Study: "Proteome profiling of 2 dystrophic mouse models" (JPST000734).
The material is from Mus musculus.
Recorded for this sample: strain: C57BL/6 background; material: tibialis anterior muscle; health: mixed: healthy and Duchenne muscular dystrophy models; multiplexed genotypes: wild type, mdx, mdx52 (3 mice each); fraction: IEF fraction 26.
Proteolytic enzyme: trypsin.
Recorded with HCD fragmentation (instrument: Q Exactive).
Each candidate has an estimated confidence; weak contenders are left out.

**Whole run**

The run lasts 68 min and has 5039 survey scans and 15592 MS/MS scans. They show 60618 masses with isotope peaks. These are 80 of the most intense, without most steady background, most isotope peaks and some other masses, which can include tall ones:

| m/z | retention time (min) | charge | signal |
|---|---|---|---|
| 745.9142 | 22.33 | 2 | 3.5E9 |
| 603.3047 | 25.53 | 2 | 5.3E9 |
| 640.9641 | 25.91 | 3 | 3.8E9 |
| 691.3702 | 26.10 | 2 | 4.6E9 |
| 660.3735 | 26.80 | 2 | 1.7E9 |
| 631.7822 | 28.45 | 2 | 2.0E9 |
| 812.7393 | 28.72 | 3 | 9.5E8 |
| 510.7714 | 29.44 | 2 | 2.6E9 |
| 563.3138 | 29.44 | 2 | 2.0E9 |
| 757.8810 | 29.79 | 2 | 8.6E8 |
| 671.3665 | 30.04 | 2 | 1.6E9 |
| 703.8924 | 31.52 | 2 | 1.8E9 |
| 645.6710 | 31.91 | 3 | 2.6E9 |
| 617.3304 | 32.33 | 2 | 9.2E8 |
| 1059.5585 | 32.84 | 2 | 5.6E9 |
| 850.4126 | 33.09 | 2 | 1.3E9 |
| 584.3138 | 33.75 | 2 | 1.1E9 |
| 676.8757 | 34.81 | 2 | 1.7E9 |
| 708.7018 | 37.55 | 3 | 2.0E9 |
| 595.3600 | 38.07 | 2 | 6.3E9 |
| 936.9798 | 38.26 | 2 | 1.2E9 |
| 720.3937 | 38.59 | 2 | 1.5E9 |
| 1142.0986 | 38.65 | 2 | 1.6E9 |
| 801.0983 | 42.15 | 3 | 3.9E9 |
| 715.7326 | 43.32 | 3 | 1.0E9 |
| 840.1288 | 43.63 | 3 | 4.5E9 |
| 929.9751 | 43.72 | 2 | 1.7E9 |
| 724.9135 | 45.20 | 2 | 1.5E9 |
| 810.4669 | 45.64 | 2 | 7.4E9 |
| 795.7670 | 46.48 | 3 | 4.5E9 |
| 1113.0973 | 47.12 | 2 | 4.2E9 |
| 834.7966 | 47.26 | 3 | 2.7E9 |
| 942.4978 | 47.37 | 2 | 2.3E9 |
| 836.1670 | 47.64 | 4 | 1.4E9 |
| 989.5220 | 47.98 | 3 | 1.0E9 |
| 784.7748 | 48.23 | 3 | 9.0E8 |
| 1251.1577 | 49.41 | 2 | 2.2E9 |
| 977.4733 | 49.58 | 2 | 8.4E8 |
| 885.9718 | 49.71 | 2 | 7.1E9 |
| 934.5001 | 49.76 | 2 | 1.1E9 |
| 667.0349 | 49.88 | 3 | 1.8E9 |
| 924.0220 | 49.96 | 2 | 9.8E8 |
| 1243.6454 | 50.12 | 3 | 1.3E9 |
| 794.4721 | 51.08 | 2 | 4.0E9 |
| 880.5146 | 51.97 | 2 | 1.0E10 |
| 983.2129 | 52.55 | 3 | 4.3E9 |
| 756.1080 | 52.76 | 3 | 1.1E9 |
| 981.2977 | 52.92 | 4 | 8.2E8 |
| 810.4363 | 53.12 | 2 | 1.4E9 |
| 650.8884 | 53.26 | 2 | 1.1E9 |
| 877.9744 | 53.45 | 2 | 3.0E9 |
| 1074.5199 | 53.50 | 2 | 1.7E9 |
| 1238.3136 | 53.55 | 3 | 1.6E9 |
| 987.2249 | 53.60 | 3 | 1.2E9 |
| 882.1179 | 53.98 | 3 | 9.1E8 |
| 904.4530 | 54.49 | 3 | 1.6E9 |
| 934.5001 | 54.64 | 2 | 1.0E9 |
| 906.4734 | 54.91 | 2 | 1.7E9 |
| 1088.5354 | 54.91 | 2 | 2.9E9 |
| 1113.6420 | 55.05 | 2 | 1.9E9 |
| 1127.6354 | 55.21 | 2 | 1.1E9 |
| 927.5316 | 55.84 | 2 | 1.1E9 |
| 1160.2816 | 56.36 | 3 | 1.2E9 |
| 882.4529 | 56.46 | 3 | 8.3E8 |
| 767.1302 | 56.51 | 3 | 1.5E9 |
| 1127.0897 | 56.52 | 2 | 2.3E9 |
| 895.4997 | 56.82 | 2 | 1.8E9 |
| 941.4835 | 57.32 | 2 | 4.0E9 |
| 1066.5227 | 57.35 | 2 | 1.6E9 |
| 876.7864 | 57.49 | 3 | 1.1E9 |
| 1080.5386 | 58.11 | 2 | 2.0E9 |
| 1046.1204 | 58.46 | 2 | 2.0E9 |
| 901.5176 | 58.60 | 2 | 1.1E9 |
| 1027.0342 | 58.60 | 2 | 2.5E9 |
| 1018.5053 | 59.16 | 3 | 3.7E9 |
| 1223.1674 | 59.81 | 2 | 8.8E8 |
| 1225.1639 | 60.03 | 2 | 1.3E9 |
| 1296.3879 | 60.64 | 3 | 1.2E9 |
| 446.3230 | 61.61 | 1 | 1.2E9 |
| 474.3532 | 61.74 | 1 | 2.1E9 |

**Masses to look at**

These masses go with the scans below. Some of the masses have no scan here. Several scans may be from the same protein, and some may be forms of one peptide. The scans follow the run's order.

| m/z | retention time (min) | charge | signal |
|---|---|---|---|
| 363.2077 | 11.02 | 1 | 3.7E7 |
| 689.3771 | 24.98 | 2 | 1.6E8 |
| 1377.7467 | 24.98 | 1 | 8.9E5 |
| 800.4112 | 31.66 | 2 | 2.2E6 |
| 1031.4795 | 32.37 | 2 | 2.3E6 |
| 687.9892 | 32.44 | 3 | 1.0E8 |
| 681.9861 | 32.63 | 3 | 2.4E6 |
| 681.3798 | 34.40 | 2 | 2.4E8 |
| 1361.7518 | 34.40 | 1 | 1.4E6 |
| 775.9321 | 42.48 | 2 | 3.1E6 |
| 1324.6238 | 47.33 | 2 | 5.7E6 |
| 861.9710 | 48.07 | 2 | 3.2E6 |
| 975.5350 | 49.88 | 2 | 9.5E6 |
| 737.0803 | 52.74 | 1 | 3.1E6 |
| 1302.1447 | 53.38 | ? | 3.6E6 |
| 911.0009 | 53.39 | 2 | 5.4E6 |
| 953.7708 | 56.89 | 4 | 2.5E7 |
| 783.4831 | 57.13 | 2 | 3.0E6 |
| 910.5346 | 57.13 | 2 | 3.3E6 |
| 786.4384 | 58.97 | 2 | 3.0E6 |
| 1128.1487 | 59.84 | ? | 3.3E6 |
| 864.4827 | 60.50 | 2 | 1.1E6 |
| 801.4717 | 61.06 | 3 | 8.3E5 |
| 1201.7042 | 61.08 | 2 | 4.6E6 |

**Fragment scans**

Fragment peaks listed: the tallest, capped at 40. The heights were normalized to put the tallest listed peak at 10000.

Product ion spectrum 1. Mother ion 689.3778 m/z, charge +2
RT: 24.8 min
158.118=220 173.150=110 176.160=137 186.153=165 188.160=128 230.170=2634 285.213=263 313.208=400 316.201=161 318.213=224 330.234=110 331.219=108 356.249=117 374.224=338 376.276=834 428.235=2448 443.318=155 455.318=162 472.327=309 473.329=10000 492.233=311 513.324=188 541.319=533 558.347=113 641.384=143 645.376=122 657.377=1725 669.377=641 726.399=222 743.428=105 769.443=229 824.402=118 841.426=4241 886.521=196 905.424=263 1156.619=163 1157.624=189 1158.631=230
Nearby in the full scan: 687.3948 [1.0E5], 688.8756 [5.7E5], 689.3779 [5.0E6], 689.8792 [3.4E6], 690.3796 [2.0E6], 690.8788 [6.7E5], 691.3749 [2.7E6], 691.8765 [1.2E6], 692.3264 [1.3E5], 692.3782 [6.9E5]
Peak assignments: [(376.276, "y1"), (473.329, "y2"), (645.376, "y4"), (886.521, "y6"), (492.233, "b2"), (905.424, "b6"), (455.318, "y2-H2O"), (428.235, "b2-CH4SO"), (541.319, "b3-CH4SO"), (669.377, "b4-CH4SO"), (726.399, "b5-CH4SO"), (841.426, "b6-CH4SO"), (657.377, "precursor-CH4SO²⁺"), (230.170, "tag ion")]
Best hit: (tmt)-M(ox)DIQGDPK(tmt)
Confidence: very strong
Alternative assignments: n/a

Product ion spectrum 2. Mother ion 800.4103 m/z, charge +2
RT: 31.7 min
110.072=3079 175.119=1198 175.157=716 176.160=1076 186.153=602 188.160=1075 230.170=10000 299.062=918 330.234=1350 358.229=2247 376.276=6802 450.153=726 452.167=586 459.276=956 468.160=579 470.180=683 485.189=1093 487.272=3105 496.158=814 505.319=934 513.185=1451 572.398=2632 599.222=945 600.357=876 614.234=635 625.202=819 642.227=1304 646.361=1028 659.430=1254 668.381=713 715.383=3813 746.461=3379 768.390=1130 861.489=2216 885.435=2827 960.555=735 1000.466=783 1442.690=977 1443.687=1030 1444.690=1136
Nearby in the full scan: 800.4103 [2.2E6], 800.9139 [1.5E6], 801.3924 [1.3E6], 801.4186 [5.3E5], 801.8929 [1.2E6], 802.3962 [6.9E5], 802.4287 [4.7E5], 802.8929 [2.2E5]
Peak assignments: [(376.276, "y1"), (505.319, "y2"), (668.381, "y3"), (885.435, "y5"), (1000.466, "y6"), (358.229, "b1"), (487.272, "b2"), (600.357, "b3"), (715.383, "b4"), (330.234, "a1"), (459.276, "a2"), (230.170, "tag ion")]
Best hit: (tmt)-QELDGC(cam)YEK(tmt)
Confidence: very strong
Alternative assignments: n/a

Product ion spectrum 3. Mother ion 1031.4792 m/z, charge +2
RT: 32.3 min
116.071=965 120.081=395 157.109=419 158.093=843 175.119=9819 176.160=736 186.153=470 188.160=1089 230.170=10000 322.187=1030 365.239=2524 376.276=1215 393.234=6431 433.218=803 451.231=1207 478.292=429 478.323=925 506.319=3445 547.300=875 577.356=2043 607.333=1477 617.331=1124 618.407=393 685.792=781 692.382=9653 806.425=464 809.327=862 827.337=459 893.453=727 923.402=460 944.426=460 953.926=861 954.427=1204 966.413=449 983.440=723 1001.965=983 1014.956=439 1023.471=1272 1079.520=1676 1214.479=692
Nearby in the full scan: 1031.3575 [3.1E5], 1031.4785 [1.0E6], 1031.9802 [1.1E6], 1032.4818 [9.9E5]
Peak assignments: [(175.119, "y1"), (478.292, "y3"), (607.333, "y4"), (983.440, "y7"), (685.792, "y12²⁺"), (393.234, "b1"), (506.319, "b2"), (577.356, "b3"), (692.382, "b4"), (806.425, "b6"), (893.453, "b7"), (1079.520, "b9"), (944.426, "b15²⁺"), (157.109, "y1-H2O"), (158.093, "y1-NH3"), (966.413, "y7-NH3"), (365.239, "a1"), (478.323, "a2"), (433.218, "internal EFR"), (120.081, "F immonium"), (230.170, "tag ion")]
Best hit: (tmt)-YLADGGSADTC(cam)DEFRR
Confidence: very strong
Alternative assignments: n/a

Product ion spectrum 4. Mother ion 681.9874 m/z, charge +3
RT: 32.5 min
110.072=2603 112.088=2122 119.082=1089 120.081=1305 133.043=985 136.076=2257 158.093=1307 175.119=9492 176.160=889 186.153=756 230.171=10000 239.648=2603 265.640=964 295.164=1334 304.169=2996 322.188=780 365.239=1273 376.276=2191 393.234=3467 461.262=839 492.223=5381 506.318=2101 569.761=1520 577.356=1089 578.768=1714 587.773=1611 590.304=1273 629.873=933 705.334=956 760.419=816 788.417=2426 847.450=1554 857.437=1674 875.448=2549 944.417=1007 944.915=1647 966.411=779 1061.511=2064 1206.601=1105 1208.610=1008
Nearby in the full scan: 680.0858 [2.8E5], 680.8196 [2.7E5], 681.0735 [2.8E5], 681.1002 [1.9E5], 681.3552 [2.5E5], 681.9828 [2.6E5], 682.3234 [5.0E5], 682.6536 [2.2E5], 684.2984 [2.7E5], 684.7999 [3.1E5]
Against scan 3, this peptide measures about 18.00 Da lighter. Shared peaks include scan 3's b1, b2, b3 and y1. Moved by the same mass: scan 3's b6 to 788.417, b7 to 875.448, b9 to 1061.511.
Peak assignments: [(175.119, "y1"), (239.648, "y3²⁺"), (304.169, "y4²⁺"), (492.223, "y7²⁺"), (393.234, "b1"), (506.318, "b2"), (577.356, "b3"), (788.417, "b6"), (875.448, "b7"), (1061.511, "b9"), (158.093, "y1-NH3"), (461.262, "y3-NH3"), (590.304, "y4-NH3"), (295.164, "y4-H2O²⁺"), (705.334, "y5-NH3"), (966.411, "y7-NH3"), (857.437, "b7-H2O"), (365.239, "a1"), (760.419, "a6"), (847.450, "a7"), (112.088, "R-NH3 immonium"), (120.081, "F immonium"), (133.043, "C(cam) immonium"), (136.076, "Y immonium"), (230.171, "tag ion")]
Best hit: (tmt)-YLAD(-h2o)GGSADTC(cam)DEFRR
Confidence: strong
Alternative assignments: n/a

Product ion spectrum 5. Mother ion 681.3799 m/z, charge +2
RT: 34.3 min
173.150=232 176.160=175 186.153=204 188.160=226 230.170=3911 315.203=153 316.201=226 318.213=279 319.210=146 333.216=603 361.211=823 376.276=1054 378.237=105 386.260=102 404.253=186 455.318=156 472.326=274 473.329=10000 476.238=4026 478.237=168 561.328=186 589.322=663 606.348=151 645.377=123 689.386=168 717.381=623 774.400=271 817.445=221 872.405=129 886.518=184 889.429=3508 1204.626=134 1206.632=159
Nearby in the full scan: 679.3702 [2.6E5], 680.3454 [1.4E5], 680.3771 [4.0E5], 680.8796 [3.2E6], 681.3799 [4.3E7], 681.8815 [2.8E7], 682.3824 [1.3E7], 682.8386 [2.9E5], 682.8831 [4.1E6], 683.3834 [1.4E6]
Relative to scan 1, this peptide measures about 16.00 Da lighter. Recurring here: that scan's y1, y2, y4 and y6. Shifted by that mass: scan 1's b2 to 476.238, b6 to 889.429.
Peak assignments: [(376.276, "y1"), (473.329, "y2"), (645.377, "y4"), (886.518, "y6"), (361.211, "b1"), (476.238, "b2"), (589.322, "b3"), (717.381, "b4"), (774.400, "b5"), (889.429, "b6"), (455.318, "y2-H2O"), (872.405, "b6-NH3"), (333.216, "a1"), (561.328, "a3"), (689.386, "a4"), (230.170, "tag ion")]
Best hit: (tmt)-MDIQGDPK(tmt)
Confidence: very strong
Alternative assignments: n/a

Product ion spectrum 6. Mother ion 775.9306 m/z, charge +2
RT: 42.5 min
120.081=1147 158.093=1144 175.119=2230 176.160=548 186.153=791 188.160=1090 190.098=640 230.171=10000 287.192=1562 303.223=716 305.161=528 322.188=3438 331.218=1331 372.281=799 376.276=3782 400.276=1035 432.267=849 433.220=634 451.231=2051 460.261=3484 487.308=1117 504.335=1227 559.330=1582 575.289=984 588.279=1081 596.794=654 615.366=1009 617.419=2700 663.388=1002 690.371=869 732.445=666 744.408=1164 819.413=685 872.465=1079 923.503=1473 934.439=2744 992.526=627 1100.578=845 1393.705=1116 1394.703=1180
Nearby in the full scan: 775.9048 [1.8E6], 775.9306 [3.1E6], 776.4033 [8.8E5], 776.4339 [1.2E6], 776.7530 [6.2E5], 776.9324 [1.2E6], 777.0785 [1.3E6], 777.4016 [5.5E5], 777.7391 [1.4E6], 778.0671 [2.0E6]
Peak assignments: [(376.276, "y1"), (504.335, "y2"), (617.419, "y3"), (732.445, "y4"), (992.526, "y6"), (331.218, "b1"), (460.261, "b2"), (559.330, "b3"), (690.371, "b4"), (819.413, "b5"), (934.439, "b6"), (487.308, "y2-NH3"), (303.223, "a1"), (432.267, "a2"), (230.171, "tag ion")]
Best hit: (tmt)-TEVMEDLQK(tmt)
Confidence: very strong
Alternative assignments: n/a

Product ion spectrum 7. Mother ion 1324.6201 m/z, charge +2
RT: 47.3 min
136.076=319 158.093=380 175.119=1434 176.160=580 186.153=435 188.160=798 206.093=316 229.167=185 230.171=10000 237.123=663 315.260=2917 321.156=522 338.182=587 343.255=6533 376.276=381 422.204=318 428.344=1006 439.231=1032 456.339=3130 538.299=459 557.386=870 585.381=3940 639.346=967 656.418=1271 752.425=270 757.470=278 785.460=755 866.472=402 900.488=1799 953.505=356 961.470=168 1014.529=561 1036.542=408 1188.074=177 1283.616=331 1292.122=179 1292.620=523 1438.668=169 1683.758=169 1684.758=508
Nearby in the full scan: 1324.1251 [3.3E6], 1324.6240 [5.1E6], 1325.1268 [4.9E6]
Peak assignments: [(175.119, "y1"), (338.182, "y2"), (439.231, "y3"), (538.299, "y4"), (639.346, "y5"), (752.425, "y6"), (866.472, "y7"), (953.505, "y8"), (343.255, "b1"), (456.339, "b2"), (585.381, "b3"), (656.418, "b4"), (785.460, "b5"), (900.488, "b6"), (1014.529, "b7"), (158.093, "y1-NH3"), (321.156, "y2-NH3"), (422.204, "y3-NH3"), (1683.758, "y14-CH4SO"), (315.260, "a1"), (428.344, "a2"), (557.386, "a3"), (757.470, "a5"), (1292.122, "precursor-CH4SO²⁺"), (136.076, "Y immonium"), (230.171, "tag ion"), (1292.620, "precursor-CH4SO²⁺ iso1"), (1684.758, "y14-CH4SO iso1")]
Best hit: (tmt)-LIEAEDNM(ox)NC(cam)QMSNITVTYR with an M+1 precursor
Confidence: weak
Alternative assignments: (tmt)-LIEAEDNMNC(cam)QM(ox)SNITVTYR with an M+1 precursor - very weak; (tmt)-LIEAEDNMN(deam)C(cam)QM(ox)SNITVTYR - very weak; (tmt)-LIEAEDNMNC(cam)Q(deam)M(ox)SNITVTYR - very weak

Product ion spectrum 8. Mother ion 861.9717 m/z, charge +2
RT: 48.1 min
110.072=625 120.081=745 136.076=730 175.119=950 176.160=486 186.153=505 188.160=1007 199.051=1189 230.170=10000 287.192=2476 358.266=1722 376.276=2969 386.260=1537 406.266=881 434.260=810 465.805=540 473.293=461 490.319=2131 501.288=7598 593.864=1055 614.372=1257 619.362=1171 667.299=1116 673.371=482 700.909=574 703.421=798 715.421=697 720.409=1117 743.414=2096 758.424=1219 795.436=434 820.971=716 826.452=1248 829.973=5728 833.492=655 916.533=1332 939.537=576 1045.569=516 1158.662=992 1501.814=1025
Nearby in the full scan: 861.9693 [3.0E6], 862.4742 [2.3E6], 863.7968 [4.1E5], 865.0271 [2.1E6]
Peak assignments: [(376.276, "y1"), (490.319, "y2"), (619.362, "y3"), (720.409, "y4"), (833.492, "y5"), (287.192, "b1"), (386.260, "b2"), (501.288, "b3"), (614.372, "b4"), (743.414, "b5"), (916.533, "y6-CH4SO"), (1045.569, "y7-CH4SO"), (1158.662, "y8-CH4SO"), (826.452, "b6-CH4SO"), (939.537, "b7-CH4SO"), (358.266, "a2"), (473.293, "a3"), (715.421, "a5"), (829.973, "precursor-CH4SO²⁺"), (230.170, "tag ion")]
Best hit: (tmt)-GVDLEM(ox)LTENK(tmt)
Confidence: very strong
Alternative assignments: n/a

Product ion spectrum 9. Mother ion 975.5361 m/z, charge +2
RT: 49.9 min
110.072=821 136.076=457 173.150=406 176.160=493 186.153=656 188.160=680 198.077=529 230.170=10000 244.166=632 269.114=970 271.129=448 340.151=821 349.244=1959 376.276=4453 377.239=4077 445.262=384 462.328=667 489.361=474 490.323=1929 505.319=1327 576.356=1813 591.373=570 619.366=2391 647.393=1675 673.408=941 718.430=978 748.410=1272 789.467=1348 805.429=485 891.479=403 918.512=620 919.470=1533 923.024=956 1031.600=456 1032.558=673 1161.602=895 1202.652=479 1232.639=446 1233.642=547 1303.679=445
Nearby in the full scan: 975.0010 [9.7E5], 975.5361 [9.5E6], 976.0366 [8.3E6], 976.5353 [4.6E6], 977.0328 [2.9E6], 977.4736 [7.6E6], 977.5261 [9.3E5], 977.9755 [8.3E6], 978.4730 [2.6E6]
Peak assignments: [(376.276, "y1"), (505.319, "y2"), (576.356, "y3"), (647.393, "y4"), (718.430, "y5"), (789.467, "y6"), (918.512, "y7"), (1031.600, "y8"), (1202.652, "y10"), (377.239, "b1"), (490.323, "b2"), (619.366, "b3"), (748.410, "b4"), (805.429, "b5"), (919.470, "b6"), (1032.558, "b7"), (1161.602, "b8"), (1232.639, "b9"), (1303.679, "b10"), (349.244, "a1"), (462.328, "a2"), (591.373, "a3"), (891.479, "a6"), (230.170, "tag ion"), (1233.642, "b9 iso1")]
Best hit: (tmt)-FLEEGNLEAAAAEK(tmt)
Confidence: very strong
Alternative assignments: n/a

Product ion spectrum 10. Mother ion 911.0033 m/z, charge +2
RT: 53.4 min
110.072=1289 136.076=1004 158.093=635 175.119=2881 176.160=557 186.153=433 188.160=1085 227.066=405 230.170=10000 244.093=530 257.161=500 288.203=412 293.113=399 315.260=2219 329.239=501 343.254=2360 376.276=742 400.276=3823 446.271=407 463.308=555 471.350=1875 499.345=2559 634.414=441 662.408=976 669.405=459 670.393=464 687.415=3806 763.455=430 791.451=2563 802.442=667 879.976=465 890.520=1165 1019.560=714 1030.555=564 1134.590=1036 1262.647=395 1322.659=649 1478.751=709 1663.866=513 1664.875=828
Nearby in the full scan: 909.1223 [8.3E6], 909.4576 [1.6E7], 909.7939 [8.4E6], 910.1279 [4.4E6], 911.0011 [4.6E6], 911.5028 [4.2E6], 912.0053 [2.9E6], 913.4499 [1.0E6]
Peak assignments: [(175.119, "y1"), (446.271, "y4"), (687.415, "y6"), (802.442, "y7"), (1030.555, "y9"), (1322.659, "y11"), (1478.751, "y13"), (343.254, "b1"), (400.276, "b2"), (499.345, "b3"), (662.408, "b4"), (791.451, "b5"), (890.520, "b6"), (1019.560, "b7"), (1134.590, "b8"), (1262.647, "b9"), (158.093, "y1-NH3"), (257.161, "y2-NH3"), (669.405, "y6-H2O"), (670.393, "y6-NH3"), (315.260, "a1"), (471.350, "a3"), (634.414, "a4"), (763.455, "a5"), (244.093, "internal DQ"), (293.113, "internal YE"), (136.076, "Y immonium"), (230.170, "tag ion")]
Best hit: (tmt)-LGVYEVEDQLTAVR
Confidence: very strong
Alternative assignments: n/a

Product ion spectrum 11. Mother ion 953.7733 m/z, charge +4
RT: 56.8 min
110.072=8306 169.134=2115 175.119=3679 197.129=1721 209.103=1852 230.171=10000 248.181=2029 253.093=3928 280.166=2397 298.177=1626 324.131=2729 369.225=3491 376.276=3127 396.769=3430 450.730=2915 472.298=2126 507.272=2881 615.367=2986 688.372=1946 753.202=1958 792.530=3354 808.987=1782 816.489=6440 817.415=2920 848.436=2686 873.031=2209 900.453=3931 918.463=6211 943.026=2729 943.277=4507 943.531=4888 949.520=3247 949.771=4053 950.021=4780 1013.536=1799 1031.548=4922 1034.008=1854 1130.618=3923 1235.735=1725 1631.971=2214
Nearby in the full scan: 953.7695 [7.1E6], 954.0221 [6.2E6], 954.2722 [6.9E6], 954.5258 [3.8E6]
Peak assignments: [(175.119, "y1"), (792.530, "y4"), (396.769, "y4²⁺"), (1235.735, "y8"), (1631.971, "y12"), (816.489, "y12²⁺"), (873.031, "y13²⁺"), (472.298, "b2"), (688.372, "b4"), (817.415, "b5"), (918.463, "b6"), (1031.548, "b7"), (1130.618, "b8"), (848.436, "b13²⁺"), (1034.008, "b17²⁺"), (900.453, "b6-H2O"), (1013.536, "b7-H2O"), (169.134, "internal PV-CO"), (197.129, "internal PV"), (209.103, "internal AH"), (253.093, "internal HD"), (280.166, "internal PVT-H2O"), (298.177, "internal PVT"), (324.131, "internal AHD"), (110.072, "H immonium"), (230.171, "tag ion")]
Best hit: (tmt)-LESEETIVLEAHDAQGDIPVTVTVQDFLK(tmt)R with an M+1 precursor
Confidence: strong
Alternative assignments: n/a

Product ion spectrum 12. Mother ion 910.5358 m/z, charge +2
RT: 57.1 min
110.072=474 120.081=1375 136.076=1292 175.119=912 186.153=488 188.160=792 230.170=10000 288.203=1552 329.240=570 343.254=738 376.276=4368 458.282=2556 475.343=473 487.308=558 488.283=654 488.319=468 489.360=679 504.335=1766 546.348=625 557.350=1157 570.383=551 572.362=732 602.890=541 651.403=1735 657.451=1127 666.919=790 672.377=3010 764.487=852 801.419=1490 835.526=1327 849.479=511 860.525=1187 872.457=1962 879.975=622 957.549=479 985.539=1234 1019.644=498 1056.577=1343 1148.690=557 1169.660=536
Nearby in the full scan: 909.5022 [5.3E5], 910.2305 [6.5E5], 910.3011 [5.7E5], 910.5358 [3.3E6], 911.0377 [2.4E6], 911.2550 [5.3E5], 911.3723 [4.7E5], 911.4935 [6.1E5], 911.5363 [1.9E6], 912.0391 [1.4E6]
Peak assignments: [(376.276, "y1"), (504.335, "y2"), (651.403, "y3"), (764.487, "y4"), (835.526, "y5"), (1019.644, "y7"), (1148.690, "y8"), (458.282, "b1"), (557.350, "b2"), (672.377, "b3"), (801.419, "b4"), (872.457, "b5"), (985.539, "b6"), (1056.577, "b7"), (1169.660, "b8"), (487.308, "y2-NH3"), (957.549, "a6"), (120.081, "F immonium"), (230.170, "tag ion")]
Best hit: (tmt)-K(succ)VDEAIALFQK(tmt)
Confidence: strong
Alternative assignments: n/a

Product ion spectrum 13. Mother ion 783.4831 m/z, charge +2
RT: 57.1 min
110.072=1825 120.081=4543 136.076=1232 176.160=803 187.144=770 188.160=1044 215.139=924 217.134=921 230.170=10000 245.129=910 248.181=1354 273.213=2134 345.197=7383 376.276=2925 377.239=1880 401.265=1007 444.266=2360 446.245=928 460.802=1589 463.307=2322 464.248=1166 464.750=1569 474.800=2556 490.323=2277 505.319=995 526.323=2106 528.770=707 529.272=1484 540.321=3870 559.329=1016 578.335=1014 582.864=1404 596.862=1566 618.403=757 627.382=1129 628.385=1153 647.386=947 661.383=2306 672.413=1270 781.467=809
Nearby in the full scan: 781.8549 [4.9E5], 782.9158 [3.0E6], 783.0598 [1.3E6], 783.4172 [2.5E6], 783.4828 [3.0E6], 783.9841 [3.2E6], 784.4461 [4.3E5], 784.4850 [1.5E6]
Peak assignments: [(376.276, "y1"), (505.319, "y2"), (618.403, "y3"), (781.467, "y4"), (345.197, "b1"), (446.245, "b2"), (559.329, "b3"), (672.413, "b4"), (136.076, "Y immonium"), (230.170, "tag ion")]
Best hit: (tmt)-N(deam)TLIIYLEK(tmt)
Confidence: very strong
Alternative assignments: n/a

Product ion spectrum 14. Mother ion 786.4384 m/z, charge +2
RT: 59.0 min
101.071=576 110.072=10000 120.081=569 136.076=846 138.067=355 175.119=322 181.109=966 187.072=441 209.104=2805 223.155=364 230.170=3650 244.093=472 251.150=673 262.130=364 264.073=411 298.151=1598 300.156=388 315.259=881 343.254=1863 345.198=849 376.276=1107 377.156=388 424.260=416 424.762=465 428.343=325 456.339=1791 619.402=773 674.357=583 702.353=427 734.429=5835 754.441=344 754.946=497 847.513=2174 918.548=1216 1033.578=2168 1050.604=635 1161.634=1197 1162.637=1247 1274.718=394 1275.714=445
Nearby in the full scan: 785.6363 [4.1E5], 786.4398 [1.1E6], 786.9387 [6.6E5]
Peak assignments: [(298.151, "y3"), (343.254, "b1"), (456.339, "b2"), (619.402, "b3"), (734.429, "b4"), (847.513, "b5"), (918.548, "b6"), (1033.578, "b7"), (1161.634, "b8"), (1274.718, "b9"), (315.259, "a1"), (428.343, "a2"), (181.109, "internal HA-CO"), (187.072, "internal AD"), (209.104, "internal HA"), (223.155, "internal LH-CO"), (244.093, "internal DQ"), (251.150, "internal LH"), (300.156, "internal DLA"), (101.071, "Q immonium"), (110.072, "H immonium"), (136.076, "Y immonium"), (230.170, "tag ion"), (1162.637, "b8 iso1"), (1275.714, "b9 iso1")]
Best hit: (tmt)-LLYDLADQLHAA
Confidence: very strong
Alternative assignments: n/a

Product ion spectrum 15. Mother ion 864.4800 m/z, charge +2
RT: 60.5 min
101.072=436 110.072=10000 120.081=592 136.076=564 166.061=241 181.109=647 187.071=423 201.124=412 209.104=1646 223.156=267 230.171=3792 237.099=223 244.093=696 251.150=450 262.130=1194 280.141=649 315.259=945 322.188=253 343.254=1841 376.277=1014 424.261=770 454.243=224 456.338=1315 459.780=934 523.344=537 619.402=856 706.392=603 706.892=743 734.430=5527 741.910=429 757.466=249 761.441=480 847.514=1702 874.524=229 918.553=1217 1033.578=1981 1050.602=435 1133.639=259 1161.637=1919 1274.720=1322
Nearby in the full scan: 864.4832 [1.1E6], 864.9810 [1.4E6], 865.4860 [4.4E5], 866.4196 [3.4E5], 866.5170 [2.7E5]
Against scan 14, this peptide measures about 156.08 Da heavier. Shared peaks include scan 14's b2, b3, b4, b5, b6, b7, b8 and b9. Shifted by that mass: that scan's y3 to 454.243 (y5 here).
Peak assignments: [(454.243, "y5"), (343.254, "b1"), (456.338, "b2"), (619.402, "b3"), (734.430, "b4"), (847.514, "b5"), (918.553, "b6"), (1033.578, "b7"), (1161.637, "b8"), (1274.720, "b9"), (706.392, "b10²⁺"), (741.910, "b11²⁺"), (315.259, "a1"), (1133.639, "a8"), (181.109, "internal HA-CO"), (187.071, "internal AD"), (209.104, "internal HA"), (223.156, "internal LH-CO"), (244.093, "internal DQ"), (251.150, "internal LH"), (280.141, "internal HAA"), (322.188, "internal LHA"), (101.072, "Q immonium"), (110.072, "H immonium"), (136.076, "Y immonium"), (230.171, "tag ion"), (706.892, "b10²⁺ iso1")]
Best hit: (tmt)-LLYDLADQLHAAVG
Confidence: very strong
Alternative assignments: n/a

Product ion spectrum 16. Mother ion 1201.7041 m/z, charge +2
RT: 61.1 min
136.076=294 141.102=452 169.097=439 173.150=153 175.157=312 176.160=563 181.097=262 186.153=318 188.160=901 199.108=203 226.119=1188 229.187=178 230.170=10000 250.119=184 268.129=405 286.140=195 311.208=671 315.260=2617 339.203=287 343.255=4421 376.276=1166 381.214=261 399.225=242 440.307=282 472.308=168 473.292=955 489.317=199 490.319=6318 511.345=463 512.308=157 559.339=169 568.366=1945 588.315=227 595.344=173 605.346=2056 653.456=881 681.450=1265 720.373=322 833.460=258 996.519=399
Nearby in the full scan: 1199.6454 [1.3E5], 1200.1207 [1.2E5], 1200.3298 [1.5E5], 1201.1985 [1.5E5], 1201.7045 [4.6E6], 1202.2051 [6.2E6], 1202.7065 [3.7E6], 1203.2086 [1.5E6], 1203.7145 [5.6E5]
Peak assignments: [(376.276, "y1"), (490.319, "y2"), (605.346, "y3"), (720.373, "y4"), (833.460, "y5"), (996.519, "y6"), (343.255, "b1"), (440.307, "b2"), (511.345, "b3"), (568.366, "b4"), (681.450, "b5"), (472.308, "y2-H2O"), (473.292, "y2-NH3"), (588.315, "y3-NH3"), (315.260, "a1"), (653.456, "a5"), (141.102, "internal PA-CO"), (169.097, "internal PA"), (181.097, "internal PT-H2O"), (199.108, "internal PT"), (226.119, "internal PAG"), (268.129, "internal PTS-H2O"), (286.140, "internal PTS"), (339.203, "internal PAGL"), (399.225, "internal LPTS"), (512.308, "internal PTSLL"), (136.076, "Y immonium"), (230.170, "tag ion")]
Best hit: (tmt)-LPAGLPTSLLTLYLDN(deam)NK(tmt)
Confidence: very strong
Alternative assignments: n/a

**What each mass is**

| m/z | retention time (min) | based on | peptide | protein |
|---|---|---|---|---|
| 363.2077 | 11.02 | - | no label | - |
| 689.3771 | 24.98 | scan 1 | (tmt)-M(ox)DIQGDPK(tmt) | Mybph |
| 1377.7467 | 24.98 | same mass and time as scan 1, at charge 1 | (tmt)-M(ox)DIQGDPK(tmt) | Mybph |
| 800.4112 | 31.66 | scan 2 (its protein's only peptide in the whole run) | (tmt)-QELDGC(cam)YEK(tmt) | Amot (rests on one peptide) |
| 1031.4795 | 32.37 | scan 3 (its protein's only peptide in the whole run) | (tmt)-YLADGGSADTC(cam)DEFRR | Ankrd2 (rests on one peptide) |
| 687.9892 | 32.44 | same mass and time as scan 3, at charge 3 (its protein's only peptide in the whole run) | (tmt)-YLADGGSADTC(cam)DEFRR | Ankrd2 (rests on one peptide) |
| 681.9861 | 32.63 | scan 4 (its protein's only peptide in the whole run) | (tmt)-YLAD(-h2o)GGSADTC(cam)DEFRR | Ankrd2 (rests on one peptide) |
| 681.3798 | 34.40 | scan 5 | (tmt)-MDIQGDPK(tmt) | Mybph |
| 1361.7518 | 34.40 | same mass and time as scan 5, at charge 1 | (tmt)-MDIQGDPK(tmt) | Mybph |
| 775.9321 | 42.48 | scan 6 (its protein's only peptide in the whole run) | (tmt)-TEVMEDLQK(tmt) | Sik3 (rests on one peptide) |
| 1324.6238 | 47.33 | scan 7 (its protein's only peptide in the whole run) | (tmt)-LIEAEDNM(ox)NC(cam)QMSNITVTYR with an M+1 precursor (modification uncertain) | Snrpd3 (rests on one peptide) |
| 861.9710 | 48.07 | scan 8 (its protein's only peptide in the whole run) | (tmt)-GVDLEM(ox)LTENK(tmt) | Sash1 (rests on one peptide) |
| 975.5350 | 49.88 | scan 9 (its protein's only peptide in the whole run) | (tmt)-FLEEGNLEAAAAEK(tmt) | Osbpl6 (rests on one peptide) |
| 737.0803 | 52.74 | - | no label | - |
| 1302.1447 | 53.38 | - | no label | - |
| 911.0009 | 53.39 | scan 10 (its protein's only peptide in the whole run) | (tmt)-LGVYEVEDQLTAVR | Fap (rests on one peptide) |
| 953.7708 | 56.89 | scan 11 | (tmt)-LESEETIVLEAHDAQGDIPVTVTVQDFLK(tmt)R with an M+1 precursor | C3 |
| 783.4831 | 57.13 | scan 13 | (tmt)-N(deam)TLIIYLEK(tmt) | C3 |
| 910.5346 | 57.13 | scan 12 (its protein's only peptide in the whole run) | (tmt)-K(succ)VDEAIALFQK(tmt) | Vars1 (rests on one peptide) |
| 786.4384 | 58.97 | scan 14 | (tmt)-LLYDLADQLHAA | Etfa |
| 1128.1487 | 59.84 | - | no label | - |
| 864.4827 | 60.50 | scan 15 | (tmt)-LLYDLADQLHAAVG | Etfa |
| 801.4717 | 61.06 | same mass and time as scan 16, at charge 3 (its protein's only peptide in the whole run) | (tmt)-LPAGLPTSLLTLYLDN(deam)NK(tmt) | Lum (rests on one peptide) |
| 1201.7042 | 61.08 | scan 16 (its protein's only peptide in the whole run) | (tmt)-LPAGLPTSLLTLYLDN(deam)NK(tmt) | Lum (rests on one peptide) |

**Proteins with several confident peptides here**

- Scans 11 and 13: 2 peptides of Complement C3 (C3, P01027). These scans cover residues 38-67 and 1442-1450 of its 1663 residues.
- Scans 14 and 15: 2 peptides of Electron transfer flavoprotein subunit alpha, mitochondrial (Etfa, Q99LC5). These scans cover residues 233-246 of its 333 residues.